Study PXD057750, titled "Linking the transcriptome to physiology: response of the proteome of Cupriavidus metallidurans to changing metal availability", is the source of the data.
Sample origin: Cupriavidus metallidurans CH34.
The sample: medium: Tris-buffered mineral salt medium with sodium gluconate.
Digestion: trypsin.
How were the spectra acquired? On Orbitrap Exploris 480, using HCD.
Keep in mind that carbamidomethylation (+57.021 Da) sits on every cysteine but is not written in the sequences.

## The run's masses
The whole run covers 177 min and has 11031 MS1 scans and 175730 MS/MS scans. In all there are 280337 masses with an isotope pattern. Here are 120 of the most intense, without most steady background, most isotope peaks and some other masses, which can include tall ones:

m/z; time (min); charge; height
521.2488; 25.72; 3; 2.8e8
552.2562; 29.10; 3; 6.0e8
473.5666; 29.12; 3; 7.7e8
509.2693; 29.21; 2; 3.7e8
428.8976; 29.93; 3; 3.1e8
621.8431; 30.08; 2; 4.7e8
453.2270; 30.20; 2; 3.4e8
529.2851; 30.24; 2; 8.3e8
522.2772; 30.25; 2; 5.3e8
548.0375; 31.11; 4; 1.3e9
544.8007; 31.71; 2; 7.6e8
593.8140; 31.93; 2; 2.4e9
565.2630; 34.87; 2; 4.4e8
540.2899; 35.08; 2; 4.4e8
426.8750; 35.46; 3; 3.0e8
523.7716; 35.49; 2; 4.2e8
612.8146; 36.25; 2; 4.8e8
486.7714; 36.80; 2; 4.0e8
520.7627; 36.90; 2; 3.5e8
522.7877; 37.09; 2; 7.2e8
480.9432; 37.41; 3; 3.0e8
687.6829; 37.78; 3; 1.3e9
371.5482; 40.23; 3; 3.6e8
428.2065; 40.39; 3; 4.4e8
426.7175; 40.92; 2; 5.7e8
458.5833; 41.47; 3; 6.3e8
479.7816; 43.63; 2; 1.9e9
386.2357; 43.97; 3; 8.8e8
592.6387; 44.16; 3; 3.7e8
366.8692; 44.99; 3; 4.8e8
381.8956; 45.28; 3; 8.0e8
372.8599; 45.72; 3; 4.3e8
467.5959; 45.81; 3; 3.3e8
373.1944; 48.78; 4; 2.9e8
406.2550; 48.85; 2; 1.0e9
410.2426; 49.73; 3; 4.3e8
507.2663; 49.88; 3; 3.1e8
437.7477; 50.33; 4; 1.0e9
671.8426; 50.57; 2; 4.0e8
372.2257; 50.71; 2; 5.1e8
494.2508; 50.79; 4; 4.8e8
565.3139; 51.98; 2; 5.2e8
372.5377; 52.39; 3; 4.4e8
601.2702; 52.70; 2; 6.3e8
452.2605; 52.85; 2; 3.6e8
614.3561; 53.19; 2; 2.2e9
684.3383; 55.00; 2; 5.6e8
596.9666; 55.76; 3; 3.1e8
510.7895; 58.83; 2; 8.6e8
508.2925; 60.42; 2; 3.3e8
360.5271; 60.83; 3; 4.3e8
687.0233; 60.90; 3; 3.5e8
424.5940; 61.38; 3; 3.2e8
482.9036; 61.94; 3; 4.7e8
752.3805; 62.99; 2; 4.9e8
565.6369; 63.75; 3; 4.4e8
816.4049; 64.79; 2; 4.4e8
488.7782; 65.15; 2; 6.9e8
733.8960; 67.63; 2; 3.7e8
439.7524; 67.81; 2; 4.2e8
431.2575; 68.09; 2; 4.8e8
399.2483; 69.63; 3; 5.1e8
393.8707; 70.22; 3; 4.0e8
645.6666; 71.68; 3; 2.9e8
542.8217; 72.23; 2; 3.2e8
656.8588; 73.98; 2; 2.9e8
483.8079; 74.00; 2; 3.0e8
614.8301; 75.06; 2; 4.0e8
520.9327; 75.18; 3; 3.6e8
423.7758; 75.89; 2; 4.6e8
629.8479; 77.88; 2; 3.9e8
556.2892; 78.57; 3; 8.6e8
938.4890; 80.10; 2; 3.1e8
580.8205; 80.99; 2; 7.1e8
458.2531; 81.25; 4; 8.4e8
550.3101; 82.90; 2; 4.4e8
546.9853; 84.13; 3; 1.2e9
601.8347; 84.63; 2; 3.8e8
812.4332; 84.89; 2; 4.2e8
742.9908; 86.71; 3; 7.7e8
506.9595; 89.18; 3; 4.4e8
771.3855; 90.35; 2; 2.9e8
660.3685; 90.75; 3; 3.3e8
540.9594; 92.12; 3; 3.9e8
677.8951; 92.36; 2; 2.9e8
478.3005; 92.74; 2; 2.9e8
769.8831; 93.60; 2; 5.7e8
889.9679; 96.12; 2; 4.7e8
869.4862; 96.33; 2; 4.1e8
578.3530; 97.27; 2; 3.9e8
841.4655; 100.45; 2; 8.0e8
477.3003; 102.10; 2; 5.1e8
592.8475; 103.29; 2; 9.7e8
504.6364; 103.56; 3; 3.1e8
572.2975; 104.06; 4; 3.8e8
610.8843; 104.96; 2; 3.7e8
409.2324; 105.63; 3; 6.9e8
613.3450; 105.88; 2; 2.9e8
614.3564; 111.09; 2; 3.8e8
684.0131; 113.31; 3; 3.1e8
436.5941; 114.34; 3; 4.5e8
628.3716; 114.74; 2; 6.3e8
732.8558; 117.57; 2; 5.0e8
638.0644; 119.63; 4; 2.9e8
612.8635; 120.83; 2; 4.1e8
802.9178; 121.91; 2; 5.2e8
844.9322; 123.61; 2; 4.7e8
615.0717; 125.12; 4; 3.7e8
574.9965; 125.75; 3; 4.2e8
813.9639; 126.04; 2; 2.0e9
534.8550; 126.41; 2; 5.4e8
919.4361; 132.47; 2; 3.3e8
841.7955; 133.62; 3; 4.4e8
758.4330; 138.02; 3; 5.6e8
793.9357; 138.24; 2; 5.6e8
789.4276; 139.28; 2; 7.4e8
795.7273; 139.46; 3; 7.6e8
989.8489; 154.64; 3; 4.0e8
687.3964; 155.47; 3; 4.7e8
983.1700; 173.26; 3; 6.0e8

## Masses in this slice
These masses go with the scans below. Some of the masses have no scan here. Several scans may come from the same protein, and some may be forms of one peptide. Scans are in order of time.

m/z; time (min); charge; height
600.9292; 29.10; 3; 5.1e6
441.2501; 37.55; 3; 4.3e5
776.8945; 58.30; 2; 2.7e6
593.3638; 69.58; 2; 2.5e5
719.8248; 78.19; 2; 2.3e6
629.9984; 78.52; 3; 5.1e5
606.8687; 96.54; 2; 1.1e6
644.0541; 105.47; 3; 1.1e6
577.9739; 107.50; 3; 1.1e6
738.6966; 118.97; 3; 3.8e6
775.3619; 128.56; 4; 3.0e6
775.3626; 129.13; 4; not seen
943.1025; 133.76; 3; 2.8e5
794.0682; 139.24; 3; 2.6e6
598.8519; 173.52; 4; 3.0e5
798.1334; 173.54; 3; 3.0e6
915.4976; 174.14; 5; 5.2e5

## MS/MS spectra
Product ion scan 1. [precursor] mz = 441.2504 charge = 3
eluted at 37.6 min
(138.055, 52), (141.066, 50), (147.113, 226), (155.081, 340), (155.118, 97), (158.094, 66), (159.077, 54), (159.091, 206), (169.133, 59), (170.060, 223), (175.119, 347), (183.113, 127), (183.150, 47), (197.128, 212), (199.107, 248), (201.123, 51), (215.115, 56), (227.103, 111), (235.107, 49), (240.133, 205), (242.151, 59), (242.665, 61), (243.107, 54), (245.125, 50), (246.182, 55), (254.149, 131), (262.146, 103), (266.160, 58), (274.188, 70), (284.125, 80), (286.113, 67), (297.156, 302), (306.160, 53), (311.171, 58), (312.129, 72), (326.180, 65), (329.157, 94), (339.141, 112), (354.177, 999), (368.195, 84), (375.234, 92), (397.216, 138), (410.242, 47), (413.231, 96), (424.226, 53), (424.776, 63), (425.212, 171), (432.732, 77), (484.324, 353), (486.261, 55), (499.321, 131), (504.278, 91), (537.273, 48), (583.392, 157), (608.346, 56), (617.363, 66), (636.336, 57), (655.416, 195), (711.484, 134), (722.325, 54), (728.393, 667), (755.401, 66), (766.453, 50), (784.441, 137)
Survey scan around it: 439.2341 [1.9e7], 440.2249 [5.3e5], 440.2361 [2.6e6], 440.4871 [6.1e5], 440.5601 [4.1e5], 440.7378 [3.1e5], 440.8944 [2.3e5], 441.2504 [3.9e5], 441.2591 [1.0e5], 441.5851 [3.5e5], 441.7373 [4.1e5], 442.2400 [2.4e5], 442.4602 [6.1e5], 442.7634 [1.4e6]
Labelled peaks: y1+ +R at 175.119, y2+ +V at 274.188, y4+ +PL at 484.324, y4++ at 242.665, y5+ +V at 583.392, y6+ +K at 711.484, y7++ +H at 424.776, y1-NH3+ at 158.094, b6-NH3+ at 722.325, immonium W at 159.091
Suggested sequence: WASEHKVPLVR (near certain)

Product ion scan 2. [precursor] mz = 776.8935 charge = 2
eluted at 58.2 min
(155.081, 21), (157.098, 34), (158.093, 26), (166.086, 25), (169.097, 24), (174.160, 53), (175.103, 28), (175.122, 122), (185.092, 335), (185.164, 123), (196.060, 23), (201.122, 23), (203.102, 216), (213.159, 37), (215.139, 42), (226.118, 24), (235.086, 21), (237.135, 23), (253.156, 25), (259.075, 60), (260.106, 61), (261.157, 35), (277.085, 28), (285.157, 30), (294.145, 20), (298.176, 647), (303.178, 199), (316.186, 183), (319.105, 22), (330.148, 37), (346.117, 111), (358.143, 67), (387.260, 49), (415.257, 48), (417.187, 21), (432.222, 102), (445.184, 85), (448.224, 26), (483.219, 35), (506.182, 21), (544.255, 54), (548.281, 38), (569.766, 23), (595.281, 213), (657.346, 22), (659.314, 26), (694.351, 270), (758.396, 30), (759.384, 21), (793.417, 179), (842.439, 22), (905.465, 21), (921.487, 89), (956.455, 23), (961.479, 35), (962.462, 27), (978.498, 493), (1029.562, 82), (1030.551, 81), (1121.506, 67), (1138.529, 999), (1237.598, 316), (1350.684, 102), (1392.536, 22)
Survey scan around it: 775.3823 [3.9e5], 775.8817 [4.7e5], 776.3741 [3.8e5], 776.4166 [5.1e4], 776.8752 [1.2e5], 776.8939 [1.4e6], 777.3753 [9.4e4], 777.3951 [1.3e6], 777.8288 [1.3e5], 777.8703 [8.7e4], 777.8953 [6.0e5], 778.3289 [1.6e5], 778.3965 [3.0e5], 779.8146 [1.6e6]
Labelled peaks: y1+ +R at 175.122, y2+ +Q at 303.178, y3+ +E at 432.222, y4+ +Y at 595.281, y5+ +V at 694.351, y6+ +V at 793.417, y7+ +Q at 921.487, y8+ +G at 978.498, y9+ +C at 1138.529, y9++ at 569.766, y10+ +V at 1237.598, y11+ +L at 1350.684, b2+ +TT at 203.102, b3+ +L at 316.186, b4+ +V at 415.257, y1-NH3+ at 158.093, y8-NH3+ at 961.479, y9-NH3+ at 1121.506, b2-H2O+ at 185.092, b3-H2O+ at 298.176, a4+ at 387.260, internal LV-CO at 185.164, internal LV at 213.159, internal TL at 215.139, internal VC at 260.106, internal GQV at 285.157, internal CGQ at 346.117, internal VCGQ at 445.184
Suggested sequence: TTLVCGQVVYEQR (near certain)

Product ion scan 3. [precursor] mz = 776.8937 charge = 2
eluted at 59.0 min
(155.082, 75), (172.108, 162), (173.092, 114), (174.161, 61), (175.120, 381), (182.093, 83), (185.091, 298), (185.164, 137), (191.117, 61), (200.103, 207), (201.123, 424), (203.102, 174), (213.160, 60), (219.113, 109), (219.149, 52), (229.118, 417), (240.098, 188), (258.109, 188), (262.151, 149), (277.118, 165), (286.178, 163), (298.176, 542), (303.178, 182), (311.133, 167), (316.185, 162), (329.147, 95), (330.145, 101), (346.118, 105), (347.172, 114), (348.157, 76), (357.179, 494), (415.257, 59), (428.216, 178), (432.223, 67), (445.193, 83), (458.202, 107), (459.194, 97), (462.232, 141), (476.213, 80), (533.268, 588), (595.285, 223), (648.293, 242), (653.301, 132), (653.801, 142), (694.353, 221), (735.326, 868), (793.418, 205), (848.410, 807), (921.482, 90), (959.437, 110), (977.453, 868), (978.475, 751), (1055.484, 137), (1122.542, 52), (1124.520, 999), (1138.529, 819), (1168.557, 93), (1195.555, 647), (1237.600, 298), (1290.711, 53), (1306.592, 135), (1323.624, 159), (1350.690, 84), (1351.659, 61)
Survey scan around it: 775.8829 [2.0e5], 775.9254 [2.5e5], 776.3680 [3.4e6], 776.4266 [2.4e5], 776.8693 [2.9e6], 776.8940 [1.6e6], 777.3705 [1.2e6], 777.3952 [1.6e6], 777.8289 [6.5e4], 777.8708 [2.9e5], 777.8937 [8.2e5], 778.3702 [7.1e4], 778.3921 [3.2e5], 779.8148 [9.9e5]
Same precursor as scan 2. The peaks in common include that scan's y3+, y4+, y5+, y6+, y7+, y9+, y10+ and y11+.
Labelled peaks: y1+ +R at 175.120, y2+ +Q at 303.178, y3+ +E at 432.223, y4+ +Y at 595.285, y5+ +V at 694.353, y6+ +V at 793.418, y7+ +Q at 921.482, y9+ +CG at 1138.529, y10+ +V at 1237.600, y11+ +L at 1350.690, b2+ +TT at 203.102, b3+ +L at 316.185, b4+ +V at 415.257, b2-H2O+ at 185.091, b3-H2O+ at 298.176, internal CGQ at 346.118
Suggested sequence: TTLVCGQVVYEQR (near certain)
Likely also present: VEQAFELSDASAER, charge 2, m/z 776.37; its peaks: b2+ at 229.118, b3+ at 357.179, b4+ at 428.216, y4+ at 462.232, y5+ at 533.268, y6+ at 648.293, y7+ at 735.326, y8+ at 848.410, y9+ at 977.453, y10+ at 1124.520, y11+ at 1195.555, y12+ at 1323.624

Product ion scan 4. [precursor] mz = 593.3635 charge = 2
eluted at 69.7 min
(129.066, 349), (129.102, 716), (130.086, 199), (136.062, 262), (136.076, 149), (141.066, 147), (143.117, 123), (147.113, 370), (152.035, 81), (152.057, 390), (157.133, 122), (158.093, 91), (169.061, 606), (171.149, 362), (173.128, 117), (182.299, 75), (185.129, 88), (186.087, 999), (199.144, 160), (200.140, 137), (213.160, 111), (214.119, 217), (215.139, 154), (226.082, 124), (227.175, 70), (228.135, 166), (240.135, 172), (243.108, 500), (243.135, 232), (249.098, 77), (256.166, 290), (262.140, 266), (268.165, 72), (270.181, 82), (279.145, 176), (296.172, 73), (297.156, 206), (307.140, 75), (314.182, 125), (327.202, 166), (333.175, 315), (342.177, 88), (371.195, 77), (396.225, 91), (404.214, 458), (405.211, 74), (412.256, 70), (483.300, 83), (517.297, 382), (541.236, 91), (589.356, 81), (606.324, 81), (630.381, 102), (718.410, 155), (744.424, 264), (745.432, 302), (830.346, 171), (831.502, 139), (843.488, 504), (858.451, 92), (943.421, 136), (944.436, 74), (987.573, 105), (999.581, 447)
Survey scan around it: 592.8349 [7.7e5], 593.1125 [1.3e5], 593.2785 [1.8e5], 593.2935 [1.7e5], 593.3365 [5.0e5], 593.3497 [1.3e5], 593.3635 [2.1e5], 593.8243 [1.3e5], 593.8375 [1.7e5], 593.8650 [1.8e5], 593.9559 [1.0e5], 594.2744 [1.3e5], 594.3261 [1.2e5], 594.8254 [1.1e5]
Labelled peaks: y1+ +K at 147.113, y7+ at 718.410, y8+ +L at 831.502, b2+ +VV at 199.144, b3+ +G at 256.166, y1-H2O+ at 129.102, y1-NH3+ at 130.086, a2+ at 171.149
Suggested sequence: VVGVLATANTLK (likely)
Likely also present: GQGVVNILAADK, charge 2, m/z 592.84; its peaks: b2+ at 186.087, b3+ at 243.108, y2+ at 262.140, y3+ at 333.175, b4+ at 342.177, y4+ at 404.214, y5+ at 517.297, y6+ at 630.381, y7+ at 744.424, y10+ at 999.581

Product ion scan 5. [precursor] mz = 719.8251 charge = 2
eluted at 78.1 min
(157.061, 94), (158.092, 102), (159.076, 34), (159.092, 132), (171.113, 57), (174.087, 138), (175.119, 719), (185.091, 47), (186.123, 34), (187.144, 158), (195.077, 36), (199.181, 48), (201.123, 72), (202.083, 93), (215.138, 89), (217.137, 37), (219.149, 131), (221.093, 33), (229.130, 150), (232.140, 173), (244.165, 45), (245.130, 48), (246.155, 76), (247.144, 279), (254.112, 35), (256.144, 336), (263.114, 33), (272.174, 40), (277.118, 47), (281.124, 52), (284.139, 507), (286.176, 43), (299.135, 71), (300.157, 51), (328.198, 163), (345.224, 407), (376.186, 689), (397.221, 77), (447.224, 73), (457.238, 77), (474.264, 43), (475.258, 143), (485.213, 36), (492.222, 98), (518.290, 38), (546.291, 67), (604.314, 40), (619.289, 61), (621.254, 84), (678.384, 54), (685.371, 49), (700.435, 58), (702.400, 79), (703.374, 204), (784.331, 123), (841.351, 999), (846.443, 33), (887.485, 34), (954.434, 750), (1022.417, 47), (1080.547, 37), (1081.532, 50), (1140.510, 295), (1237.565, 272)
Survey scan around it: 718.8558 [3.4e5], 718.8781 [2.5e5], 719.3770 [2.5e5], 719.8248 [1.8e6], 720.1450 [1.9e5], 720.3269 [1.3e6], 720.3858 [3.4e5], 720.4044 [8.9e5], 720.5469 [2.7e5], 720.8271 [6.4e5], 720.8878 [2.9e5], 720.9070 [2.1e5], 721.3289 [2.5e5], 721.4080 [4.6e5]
Labelled peaks: y1+ +R at 175.119, y2+ +G at 232.140, y4+ +ME at 492.222, y6+ +YE at 784.331, y7+ +G at 841.351, y8+ +L at 954.434, y9+ +W at 1140.510, y10+ +P at 1237.565, y10++ at 619.289, b2+ +NS at 202.083, b3+ +P at 299.135, b4+ +W at 485.213, y1-NH3+ at 158.092, b3-H2O+ at 281.124, a2+ at 174.087, internal LG at 171.113, internal SP at 185.091, internal GY at 221.093, internal PW-CO at 256.144, internal PW at 284.139, internal PWL at 397.221, immonium W at 159.092
Suggested sequence: NSPWLGYEMEGR (near certain)

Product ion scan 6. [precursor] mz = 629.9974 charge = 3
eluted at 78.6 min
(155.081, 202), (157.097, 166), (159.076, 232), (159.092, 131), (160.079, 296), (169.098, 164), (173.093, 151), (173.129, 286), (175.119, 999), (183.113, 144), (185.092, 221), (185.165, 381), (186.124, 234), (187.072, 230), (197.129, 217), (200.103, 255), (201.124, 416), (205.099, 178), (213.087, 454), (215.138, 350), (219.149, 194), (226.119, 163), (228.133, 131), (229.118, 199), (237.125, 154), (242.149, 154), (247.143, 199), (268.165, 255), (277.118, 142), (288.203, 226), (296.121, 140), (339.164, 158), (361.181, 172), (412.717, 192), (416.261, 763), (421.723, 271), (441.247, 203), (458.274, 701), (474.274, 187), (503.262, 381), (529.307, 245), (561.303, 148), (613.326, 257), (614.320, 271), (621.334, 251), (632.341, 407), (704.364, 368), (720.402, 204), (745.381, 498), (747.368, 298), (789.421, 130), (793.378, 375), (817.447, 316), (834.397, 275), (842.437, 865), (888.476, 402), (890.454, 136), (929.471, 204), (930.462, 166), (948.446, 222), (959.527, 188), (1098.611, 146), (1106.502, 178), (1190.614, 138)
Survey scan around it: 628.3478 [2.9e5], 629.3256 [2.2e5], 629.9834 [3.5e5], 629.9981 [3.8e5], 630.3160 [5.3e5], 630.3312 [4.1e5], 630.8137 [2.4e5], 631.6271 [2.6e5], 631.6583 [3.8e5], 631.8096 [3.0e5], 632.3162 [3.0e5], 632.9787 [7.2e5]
Labelled peaks: y1+ +R at 175.119, y4+ +PSV at 458.274, y5+ +A at 529.307, y7+ +DT at 745.381, y8+ +P at 842.437, y8++ at 421.723, y9+ +S at 929.471, b6+ at 704.364, b7+ +L at 817.447, b8+ +A at 888.476, b9+ +A at 959.527, y4-NH3+ at 441.247, y6-NH3+ at 613.326, y8-H2O++ at 412.717
Suggested sequence: KLAEFDLAASPDTAPSVR (near certain)

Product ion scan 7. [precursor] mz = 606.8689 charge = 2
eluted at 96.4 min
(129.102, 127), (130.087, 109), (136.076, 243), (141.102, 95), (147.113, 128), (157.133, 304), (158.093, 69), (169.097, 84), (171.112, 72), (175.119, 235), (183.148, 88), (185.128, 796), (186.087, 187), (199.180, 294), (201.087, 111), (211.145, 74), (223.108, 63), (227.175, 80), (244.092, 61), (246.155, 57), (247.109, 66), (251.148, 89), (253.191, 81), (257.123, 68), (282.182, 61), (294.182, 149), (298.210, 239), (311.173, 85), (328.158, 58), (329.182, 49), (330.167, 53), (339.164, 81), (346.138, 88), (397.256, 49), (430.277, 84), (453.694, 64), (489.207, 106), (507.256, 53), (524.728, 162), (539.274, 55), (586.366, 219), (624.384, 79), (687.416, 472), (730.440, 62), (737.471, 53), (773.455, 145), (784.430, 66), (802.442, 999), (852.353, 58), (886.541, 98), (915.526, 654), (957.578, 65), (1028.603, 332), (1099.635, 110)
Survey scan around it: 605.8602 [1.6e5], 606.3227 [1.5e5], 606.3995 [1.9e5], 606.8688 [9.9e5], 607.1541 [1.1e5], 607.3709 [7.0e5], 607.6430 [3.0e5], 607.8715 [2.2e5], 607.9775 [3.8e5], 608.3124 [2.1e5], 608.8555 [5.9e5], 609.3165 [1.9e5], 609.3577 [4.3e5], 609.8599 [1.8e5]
Labelled peaks: y1+ +R at 175.119, y2+ +A at 246.155, y4+ +AI at 430.277, y6+ +GV at 586.366, y7+ +T at 687.416, y8+ +D at 802.442, y9+ +I at 915.526, y10+ +L at 1028.603, y11+ +A at 1099.635, b2+ +LA at 185.128, b3+ +L at 298.210, y1-NH3+ at 158.093, y8-H2O+ at 784.430, a2+ at 157.133, internal VA at 171.112, internal LI-CO at 199.180, internal LI at 227.175, internal TGVA at 329.182, internal IDT at 330.167
Suggested sequence: LALIDTGVAIAR (near certain)

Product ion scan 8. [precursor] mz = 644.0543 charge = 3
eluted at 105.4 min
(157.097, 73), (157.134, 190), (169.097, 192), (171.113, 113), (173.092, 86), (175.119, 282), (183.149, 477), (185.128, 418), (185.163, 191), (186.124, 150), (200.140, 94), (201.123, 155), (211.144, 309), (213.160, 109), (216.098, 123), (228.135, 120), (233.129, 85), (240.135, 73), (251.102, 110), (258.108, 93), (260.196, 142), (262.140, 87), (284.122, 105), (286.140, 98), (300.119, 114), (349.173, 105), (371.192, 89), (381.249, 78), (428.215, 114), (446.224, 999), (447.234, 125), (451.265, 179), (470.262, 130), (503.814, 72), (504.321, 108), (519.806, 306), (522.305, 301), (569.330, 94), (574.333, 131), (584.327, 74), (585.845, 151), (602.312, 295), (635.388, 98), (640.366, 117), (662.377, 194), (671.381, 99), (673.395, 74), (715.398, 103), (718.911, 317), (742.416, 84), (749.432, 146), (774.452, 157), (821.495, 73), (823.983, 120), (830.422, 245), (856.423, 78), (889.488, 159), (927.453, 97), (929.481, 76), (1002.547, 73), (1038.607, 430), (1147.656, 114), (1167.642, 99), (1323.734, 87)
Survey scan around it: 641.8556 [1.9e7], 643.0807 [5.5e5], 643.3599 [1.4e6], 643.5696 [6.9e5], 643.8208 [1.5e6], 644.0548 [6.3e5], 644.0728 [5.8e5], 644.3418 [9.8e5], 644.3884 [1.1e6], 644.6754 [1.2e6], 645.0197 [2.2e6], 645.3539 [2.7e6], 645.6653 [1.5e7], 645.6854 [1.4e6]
Labelled peaks: y1+ +R at 175.119, y11+ at 1038.607, y11++ at 519.806, y12+ +E at 1167.642, y12++ at 584.327, y14+ +GV at 1323.734, y14++ at 662.377, y15++ +I at 718.911, y17++ +PI at 823.983, b2+ +LA at 185.128, b4+ +VP at 381.249, a2+ at 157.134, internal PAA at 240.135, internal EPG at 284.122, internal GVE at 286.140
Suggested sequence: LAVPIIGVEPGLKPAAAASR (very likely)

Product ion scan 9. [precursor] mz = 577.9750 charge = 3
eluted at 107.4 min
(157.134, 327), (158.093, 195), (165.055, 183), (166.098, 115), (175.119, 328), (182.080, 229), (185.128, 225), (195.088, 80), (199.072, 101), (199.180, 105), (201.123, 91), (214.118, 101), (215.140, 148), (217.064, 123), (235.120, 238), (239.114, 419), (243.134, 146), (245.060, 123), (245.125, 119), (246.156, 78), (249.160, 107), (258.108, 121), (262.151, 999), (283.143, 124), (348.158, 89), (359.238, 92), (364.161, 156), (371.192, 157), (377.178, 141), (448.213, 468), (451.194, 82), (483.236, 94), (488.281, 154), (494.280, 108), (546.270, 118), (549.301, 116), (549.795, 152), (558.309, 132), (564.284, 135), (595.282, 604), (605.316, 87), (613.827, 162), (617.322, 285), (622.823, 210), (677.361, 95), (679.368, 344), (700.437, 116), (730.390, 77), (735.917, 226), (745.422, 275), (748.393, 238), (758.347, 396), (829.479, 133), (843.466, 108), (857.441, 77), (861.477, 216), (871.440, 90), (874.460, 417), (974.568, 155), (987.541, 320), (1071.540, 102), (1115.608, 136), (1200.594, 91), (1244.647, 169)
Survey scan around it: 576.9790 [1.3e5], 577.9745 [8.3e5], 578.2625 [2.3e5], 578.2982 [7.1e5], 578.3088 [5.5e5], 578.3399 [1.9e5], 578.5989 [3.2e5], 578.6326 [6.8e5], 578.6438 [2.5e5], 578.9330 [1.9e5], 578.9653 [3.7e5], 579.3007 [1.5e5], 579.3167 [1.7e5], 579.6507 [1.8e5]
Labelled peaks: y1+ +R at 175.119, y2+ +S at 262.151, y3+ +D at 377.178, y4+ +A at 448.213, y5+ +F at 595.282, y6+ +Y at 758.347, y7+ +L at 871.440, y9+ +SL at 1071.540, y10+ +E at 1200.594, b2+ +AL at 185.128, b7+ at 748.393, b8+ +L at 861.477, b9+ +L at 974.568, y1-NH3+ at 158.093, y2-NH3+ at 245.125, b7-H2O+ at 730.390, b8-H2O+ at 843.466, a2+ at 157.134, internal SL at 201.123, internal PH at 235.120, internal PHE at 364.161, internal PHES at 451.194, internal PHESLL at 677.361
Suggested sequence: ALLPHESLLYFADSR (near certain)
Likely also present: M[+15.9949]NIIEQIEKEEIAR, charge 3, m/z 577.97; its peaks: y2+ at 246.156, y3+ at 359.238, y4+ at 488.281, y5+ at 617.322, y6+ at 745.422, y7+ at 874.460, y8+ at 987.541, y9+ at 1115.608, y10+ at 1244.647

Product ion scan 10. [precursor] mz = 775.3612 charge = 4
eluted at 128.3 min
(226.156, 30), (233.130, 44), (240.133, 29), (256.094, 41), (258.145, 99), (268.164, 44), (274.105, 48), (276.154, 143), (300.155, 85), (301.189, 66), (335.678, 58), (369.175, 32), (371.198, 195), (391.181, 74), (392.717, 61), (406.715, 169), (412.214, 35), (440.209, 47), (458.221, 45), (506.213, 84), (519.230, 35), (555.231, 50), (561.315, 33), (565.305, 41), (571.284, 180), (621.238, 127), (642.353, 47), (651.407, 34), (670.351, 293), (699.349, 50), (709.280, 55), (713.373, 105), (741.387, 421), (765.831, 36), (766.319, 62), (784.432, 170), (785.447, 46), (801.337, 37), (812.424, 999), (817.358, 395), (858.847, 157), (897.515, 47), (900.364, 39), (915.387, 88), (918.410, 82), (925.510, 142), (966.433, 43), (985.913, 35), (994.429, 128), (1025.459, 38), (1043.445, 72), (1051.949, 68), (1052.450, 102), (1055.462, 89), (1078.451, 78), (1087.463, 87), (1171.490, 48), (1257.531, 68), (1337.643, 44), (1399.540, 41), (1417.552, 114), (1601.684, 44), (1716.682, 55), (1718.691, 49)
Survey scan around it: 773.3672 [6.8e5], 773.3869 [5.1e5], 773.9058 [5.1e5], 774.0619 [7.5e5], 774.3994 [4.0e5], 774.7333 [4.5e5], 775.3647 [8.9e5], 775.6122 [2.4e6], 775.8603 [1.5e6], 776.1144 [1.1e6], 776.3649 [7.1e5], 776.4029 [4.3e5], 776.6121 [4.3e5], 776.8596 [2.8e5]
Labelled peaks: y2+ +EK at 276.154, y3+ +D at 391.181, y4+ +D at 506.213, y5+ +D at 621.238, y7+ +PV at 817.358, y8+ +T at 918.410, y9+ +H at 1055.462, y11+ +SD at 1257.531, y12+ +C at 1417.552, y12++ at 709.280, y13++ +L at 765.831, y14+ +A at 1601.684, y14++ at 801.337, y15+ +D at 1716.682, y15++ at 858.847, y16++ +I at 915.387, y18++ +GT at 994.429, y19++ +D at 1051.949, y20++ +A at 1087.463, b5+ at 571.284, b6+ +V at 670.351, b6++ at 335.678, b7+ +A at 741.387, b7++ at 371.198, b8+ +A at 812.424, b8++ at 406.715, b9+ +L at 925.510, y2-H2O+ at 258.145, y9-H2O++ at 519.230, y12-H2O+ at 1399.540, y18-NH3++ at 985.913, y19-NH3++ at 1043.445, y20-H2O++ at 1078.451, a6+ at 642.353, a8+ at 784.432, a9+ at 897.515, internal DGT-H2O at 256.094, internal DGT at 274.105, internal DAI at 300.155, y19++ 13C at 1052.450
Suggested sequence: DRDAIVAALADGTIDALCSDHTPVDDDEK (near certain)

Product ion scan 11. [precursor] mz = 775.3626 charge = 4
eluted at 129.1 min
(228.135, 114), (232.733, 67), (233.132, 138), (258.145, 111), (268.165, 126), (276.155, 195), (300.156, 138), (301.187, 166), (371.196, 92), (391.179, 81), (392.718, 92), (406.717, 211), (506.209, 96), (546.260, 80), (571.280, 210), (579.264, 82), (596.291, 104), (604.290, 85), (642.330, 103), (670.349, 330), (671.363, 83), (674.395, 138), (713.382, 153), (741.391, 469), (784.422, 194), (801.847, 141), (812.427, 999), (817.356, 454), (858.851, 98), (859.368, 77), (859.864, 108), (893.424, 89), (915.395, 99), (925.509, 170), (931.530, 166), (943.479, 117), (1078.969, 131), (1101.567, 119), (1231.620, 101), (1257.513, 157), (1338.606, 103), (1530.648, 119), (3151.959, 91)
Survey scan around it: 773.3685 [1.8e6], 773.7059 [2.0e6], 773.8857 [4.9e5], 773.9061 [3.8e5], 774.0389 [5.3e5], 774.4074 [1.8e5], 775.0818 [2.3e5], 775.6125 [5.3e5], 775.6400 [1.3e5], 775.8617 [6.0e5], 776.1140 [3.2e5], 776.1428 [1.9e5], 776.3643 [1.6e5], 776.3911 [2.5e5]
Same precursor as scan 10. Shared peaks include scan 10's b9+, y2+, y3+, y4+, y7+, y11+, y15++ and y16++.
Labelled peaks: y2+ +EK at 276.155, y3+ +D at 391.179, y4+ +D at 506.209, y7+ +PVD at 817.356, y11+ at 1257.513, y13+ +LC at 1530.648, y15++ +DA at 858.851, y16++ +I at 915.395, b5+ at 571.280, b6+ +V at 670.349, b7+ +A at 741.391, b7++ at 371.196, b8+ +A at 812.427, b8++ at 406.717, b9+ +L at 925.509, y2-H2O+ at 258.145, internal DAI at 300.156
Suggested sequence: DRDAIVAALADGTIDALCSDHTPVDDDEK (very likely)

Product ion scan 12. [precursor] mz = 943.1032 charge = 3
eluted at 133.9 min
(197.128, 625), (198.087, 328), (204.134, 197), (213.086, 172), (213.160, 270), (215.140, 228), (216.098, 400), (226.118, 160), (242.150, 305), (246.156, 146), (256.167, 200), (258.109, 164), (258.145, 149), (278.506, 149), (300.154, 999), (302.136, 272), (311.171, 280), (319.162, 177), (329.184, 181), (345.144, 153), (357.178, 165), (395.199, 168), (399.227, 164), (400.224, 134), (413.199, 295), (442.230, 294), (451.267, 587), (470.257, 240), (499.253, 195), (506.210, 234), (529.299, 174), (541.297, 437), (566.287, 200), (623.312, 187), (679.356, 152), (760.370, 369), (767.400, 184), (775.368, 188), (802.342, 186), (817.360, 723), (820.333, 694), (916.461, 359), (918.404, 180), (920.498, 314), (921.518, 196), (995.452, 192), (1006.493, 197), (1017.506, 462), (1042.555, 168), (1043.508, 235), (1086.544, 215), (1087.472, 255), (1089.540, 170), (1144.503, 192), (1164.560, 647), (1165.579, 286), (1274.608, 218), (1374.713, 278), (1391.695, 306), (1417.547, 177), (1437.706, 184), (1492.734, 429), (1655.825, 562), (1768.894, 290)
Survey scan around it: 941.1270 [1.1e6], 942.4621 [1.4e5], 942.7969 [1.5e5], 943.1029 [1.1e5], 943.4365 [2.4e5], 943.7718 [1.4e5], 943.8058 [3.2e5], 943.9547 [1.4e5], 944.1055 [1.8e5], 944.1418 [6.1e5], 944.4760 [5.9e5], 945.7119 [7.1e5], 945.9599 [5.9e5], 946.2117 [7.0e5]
Against scan 10, this peptide measures about 271.13 Da lighter. The peaks in common include scan 10's y4+, y7+, y8+, y12+ and y20++. Shifted by that mass: that scan's b5+ to 300.154 (b3+ here), b6+ to 399.227 (b4+ here), b7+ to 470.257 (b5+ here), b8+ to 541.297 (b6+ here).
Labelled peaks: y4+ at 506.210, y7+ +PVD at 817.360, y8+ +T at 918.404, y12+ at 1417.547, y20++ at 1087.472, b3+ +DAI at 300.154, b4+ +V at 399.227, b5+ +A at 470.257, b6+ +A at 541.297, y2-H2O+ at 258.145
Suggested sequence: DAIVAALADGTIDALCSDHTPVDDDEK (very likely)

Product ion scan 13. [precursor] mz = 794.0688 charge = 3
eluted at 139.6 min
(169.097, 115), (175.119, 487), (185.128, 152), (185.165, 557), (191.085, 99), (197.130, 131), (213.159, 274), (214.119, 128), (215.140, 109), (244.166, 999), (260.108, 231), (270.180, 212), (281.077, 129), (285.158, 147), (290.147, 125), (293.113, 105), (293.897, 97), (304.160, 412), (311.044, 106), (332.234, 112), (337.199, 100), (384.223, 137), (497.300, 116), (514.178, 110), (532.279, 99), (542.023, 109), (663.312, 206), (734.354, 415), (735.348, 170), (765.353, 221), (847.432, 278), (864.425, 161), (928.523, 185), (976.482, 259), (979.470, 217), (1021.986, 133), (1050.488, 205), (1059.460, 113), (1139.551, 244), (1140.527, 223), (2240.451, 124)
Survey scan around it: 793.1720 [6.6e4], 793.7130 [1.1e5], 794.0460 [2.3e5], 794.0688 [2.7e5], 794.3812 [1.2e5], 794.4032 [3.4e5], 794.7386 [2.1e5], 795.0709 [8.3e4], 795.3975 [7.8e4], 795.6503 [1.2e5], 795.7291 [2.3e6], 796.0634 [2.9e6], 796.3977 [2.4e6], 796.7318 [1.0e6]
Labelled peaks: y2+ +PK at 244.166, y6+ at 765.353, y7+ +V at 864.425, y8+ +D at 979.470, y9+ +A at 1050.488, b2+ +VI at 213.159, b3+ +G at 270.180, b5+ +LN at 497.300, a2+ at 185.165, internal GLNV at 384.223
Suggested sequence: VIGLNVGSLTTGSMADVCVFDPK (very likely)

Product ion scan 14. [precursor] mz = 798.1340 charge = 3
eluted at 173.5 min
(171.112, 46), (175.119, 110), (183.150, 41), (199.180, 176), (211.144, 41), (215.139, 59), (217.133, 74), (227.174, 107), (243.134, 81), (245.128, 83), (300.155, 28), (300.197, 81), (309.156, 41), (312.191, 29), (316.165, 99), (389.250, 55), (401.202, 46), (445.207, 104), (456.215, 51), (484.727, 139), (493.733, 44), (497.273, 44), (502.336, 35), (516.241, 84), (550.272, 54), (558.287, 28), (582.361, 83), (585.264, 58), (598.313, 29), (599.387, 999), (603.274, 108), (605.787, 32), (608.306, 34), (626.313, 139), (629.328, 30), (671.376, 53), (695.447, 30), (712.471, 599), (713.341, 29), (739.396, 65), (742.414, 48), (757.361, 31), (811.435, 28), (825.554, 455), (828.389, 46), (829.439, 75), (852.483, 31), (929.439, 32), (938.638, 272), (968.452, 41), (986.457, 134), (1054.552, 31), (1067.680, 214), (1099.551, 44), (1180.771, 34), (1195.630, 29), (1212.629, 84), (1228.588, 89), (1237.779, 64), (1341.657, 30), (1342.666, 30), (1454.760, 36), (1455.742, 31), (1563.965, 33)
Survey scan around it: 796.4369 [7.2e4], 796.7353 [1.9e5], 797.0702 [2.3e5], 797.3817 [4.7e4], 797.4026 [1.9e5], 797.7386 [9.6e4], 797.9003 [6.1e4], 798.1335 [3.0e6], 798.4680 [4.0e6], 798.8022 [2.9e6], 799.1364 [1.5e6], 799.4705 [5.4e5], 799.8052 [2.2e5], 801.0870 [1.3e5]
Labelled peaks: y1+ +R at 175.119, y3+ +TL at 389.250, y4+ +L at 502.336, y5+ +P at 599.387, y5++ at 300.197, y6+ +L at 712.471, y7+ +L at 825.554, y8+ +L at 938.638, y9+ +E at 1067.680, y10+ +L at 1180.771, y11+ +G at 1237.779, b2+ +LL at 227.174, b6+ at 671.376, b7+ +A at 742.414, b8+ +S at 829.439, b11+ +PGA at 1054.552, b13+ +TG at 1212.629, b15+ +LE at 1454.760, y5-NH3+ at 582.361, y6-NH3+ at 695.447, b8-H2O+ at 811.435, a2+ at 199.180, internal GL at 171.112, internal LP-CO at 183.150, internal LP at 211.144, internal LT at 215.139, internal PF-CO at 217.133, internal LE at 243.134, internal PF at 245.128, internal GLE at 300.155, internal PLT at 312.191, internal PFA at 316.165, internal TGLE at 401.202, internal PFAE at 445.207, internal PGATGL at 497.273, internal PFAEA at 516.241, internal PFAEAS at 603.274
Suggested sequence: LLPFAEASPGATGLELLLPLTLR (near certain)

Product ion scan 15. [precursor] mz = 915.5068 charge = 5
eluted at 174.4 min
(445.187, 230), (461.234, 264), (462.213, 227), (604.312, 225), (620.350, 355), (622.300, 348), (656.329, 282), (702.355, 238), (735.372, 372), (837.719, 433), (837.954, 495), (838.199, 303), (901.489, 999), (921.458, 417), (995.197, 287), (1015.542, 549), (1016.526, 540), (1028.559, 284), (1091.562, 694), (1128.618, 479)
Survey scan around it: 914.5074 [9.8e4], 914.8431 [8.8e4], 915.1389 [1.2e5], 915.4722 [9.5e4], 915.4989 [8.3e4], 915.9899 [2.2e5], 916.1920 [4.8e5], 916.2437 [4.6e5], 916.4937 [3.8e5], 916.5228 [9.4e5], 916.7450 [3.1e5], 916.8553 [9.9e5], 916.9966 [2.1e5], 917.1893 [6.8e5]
Labelled peaks: y5+ at 604.312, y8+ +PSL at 901.489, y9+ +N at 1015.542, y10+ +I at 1128.618, y18++ at 1028.559, b5+ at 622.300, b6+ +L at 735.372, b7+ +W at 921.458, b7++ at 461.234
Suggested sequence: HQNELLWMAFVALILRPLMIGAHDVLVHQVINPSLANMIR (toss-up)

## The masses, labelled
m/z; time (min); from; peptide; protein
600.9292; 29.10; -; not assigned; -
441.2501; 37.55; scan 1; WASEHKVPLVR; pyrX
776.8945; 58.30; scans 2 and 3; TTLVCGQVVYEQR; pyrX
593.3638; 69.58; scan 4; VVGVLATANTLK (uncertain); murI, if the peptide is right
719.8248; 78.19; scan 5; NSPWLGYEMEGR; pyrX
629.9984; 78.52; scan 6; KLAEFDLAASPDTAPSVR; murI
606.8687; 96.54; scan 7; LALIDTGVAIAR; murI
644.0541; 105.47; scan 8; LAVPIIGVEPGLKPAAAASR; murI
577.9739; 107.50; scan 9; ALLPHESLLYFADSR; murI
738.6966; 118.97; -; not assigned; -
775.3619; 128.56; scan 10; DRDAIVAALADGTIDALCSDHTPVDDDEK; pyrX
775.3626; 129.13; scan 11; DRDAIVAALADGTIDALCSDHTPVDDDEK; pyrX
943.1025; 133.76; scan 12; DAIVAALADGTIDALCSDHTPVDDDEK; pyrX
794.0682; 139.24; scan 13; VIGLNVGSLTTGSMADVCVFDPK; pyrX
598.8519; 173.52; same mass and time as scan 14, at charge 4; LLPFAEASPGATGLELLLPLTLR; pyrX
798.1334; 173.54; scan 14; LLPFAEASPGATGLELLLPLTLR; pyrX
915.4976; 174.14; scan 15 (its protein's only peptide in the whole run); HQNELLWMAFVALILRPLMIGAHDVLVHQVINPSLANMIR (uncertain); ABC-type transporter, ATPase and permease component (Q1LKD3), if the peptide is right (rests on one peptide)

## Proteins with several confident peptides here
- Scans 1, 2, 3, 5, 10, 11, 12, 13 and 14: 7 peptides of Dihydroorotase (DHOase) (pyrX, Q1LJR4). These scans cover residues 301-363, 375-397, 413-424 and 427-439 of its 439 residues.
- Scans 6, 7, 8 and 9: 4 peptides of Glutamate racemase (murI, Q1LL23). These scans cover residues 24-38, 88-107, 201-212 and 217-234 of its 270 residues. Scan 4 may belong here too.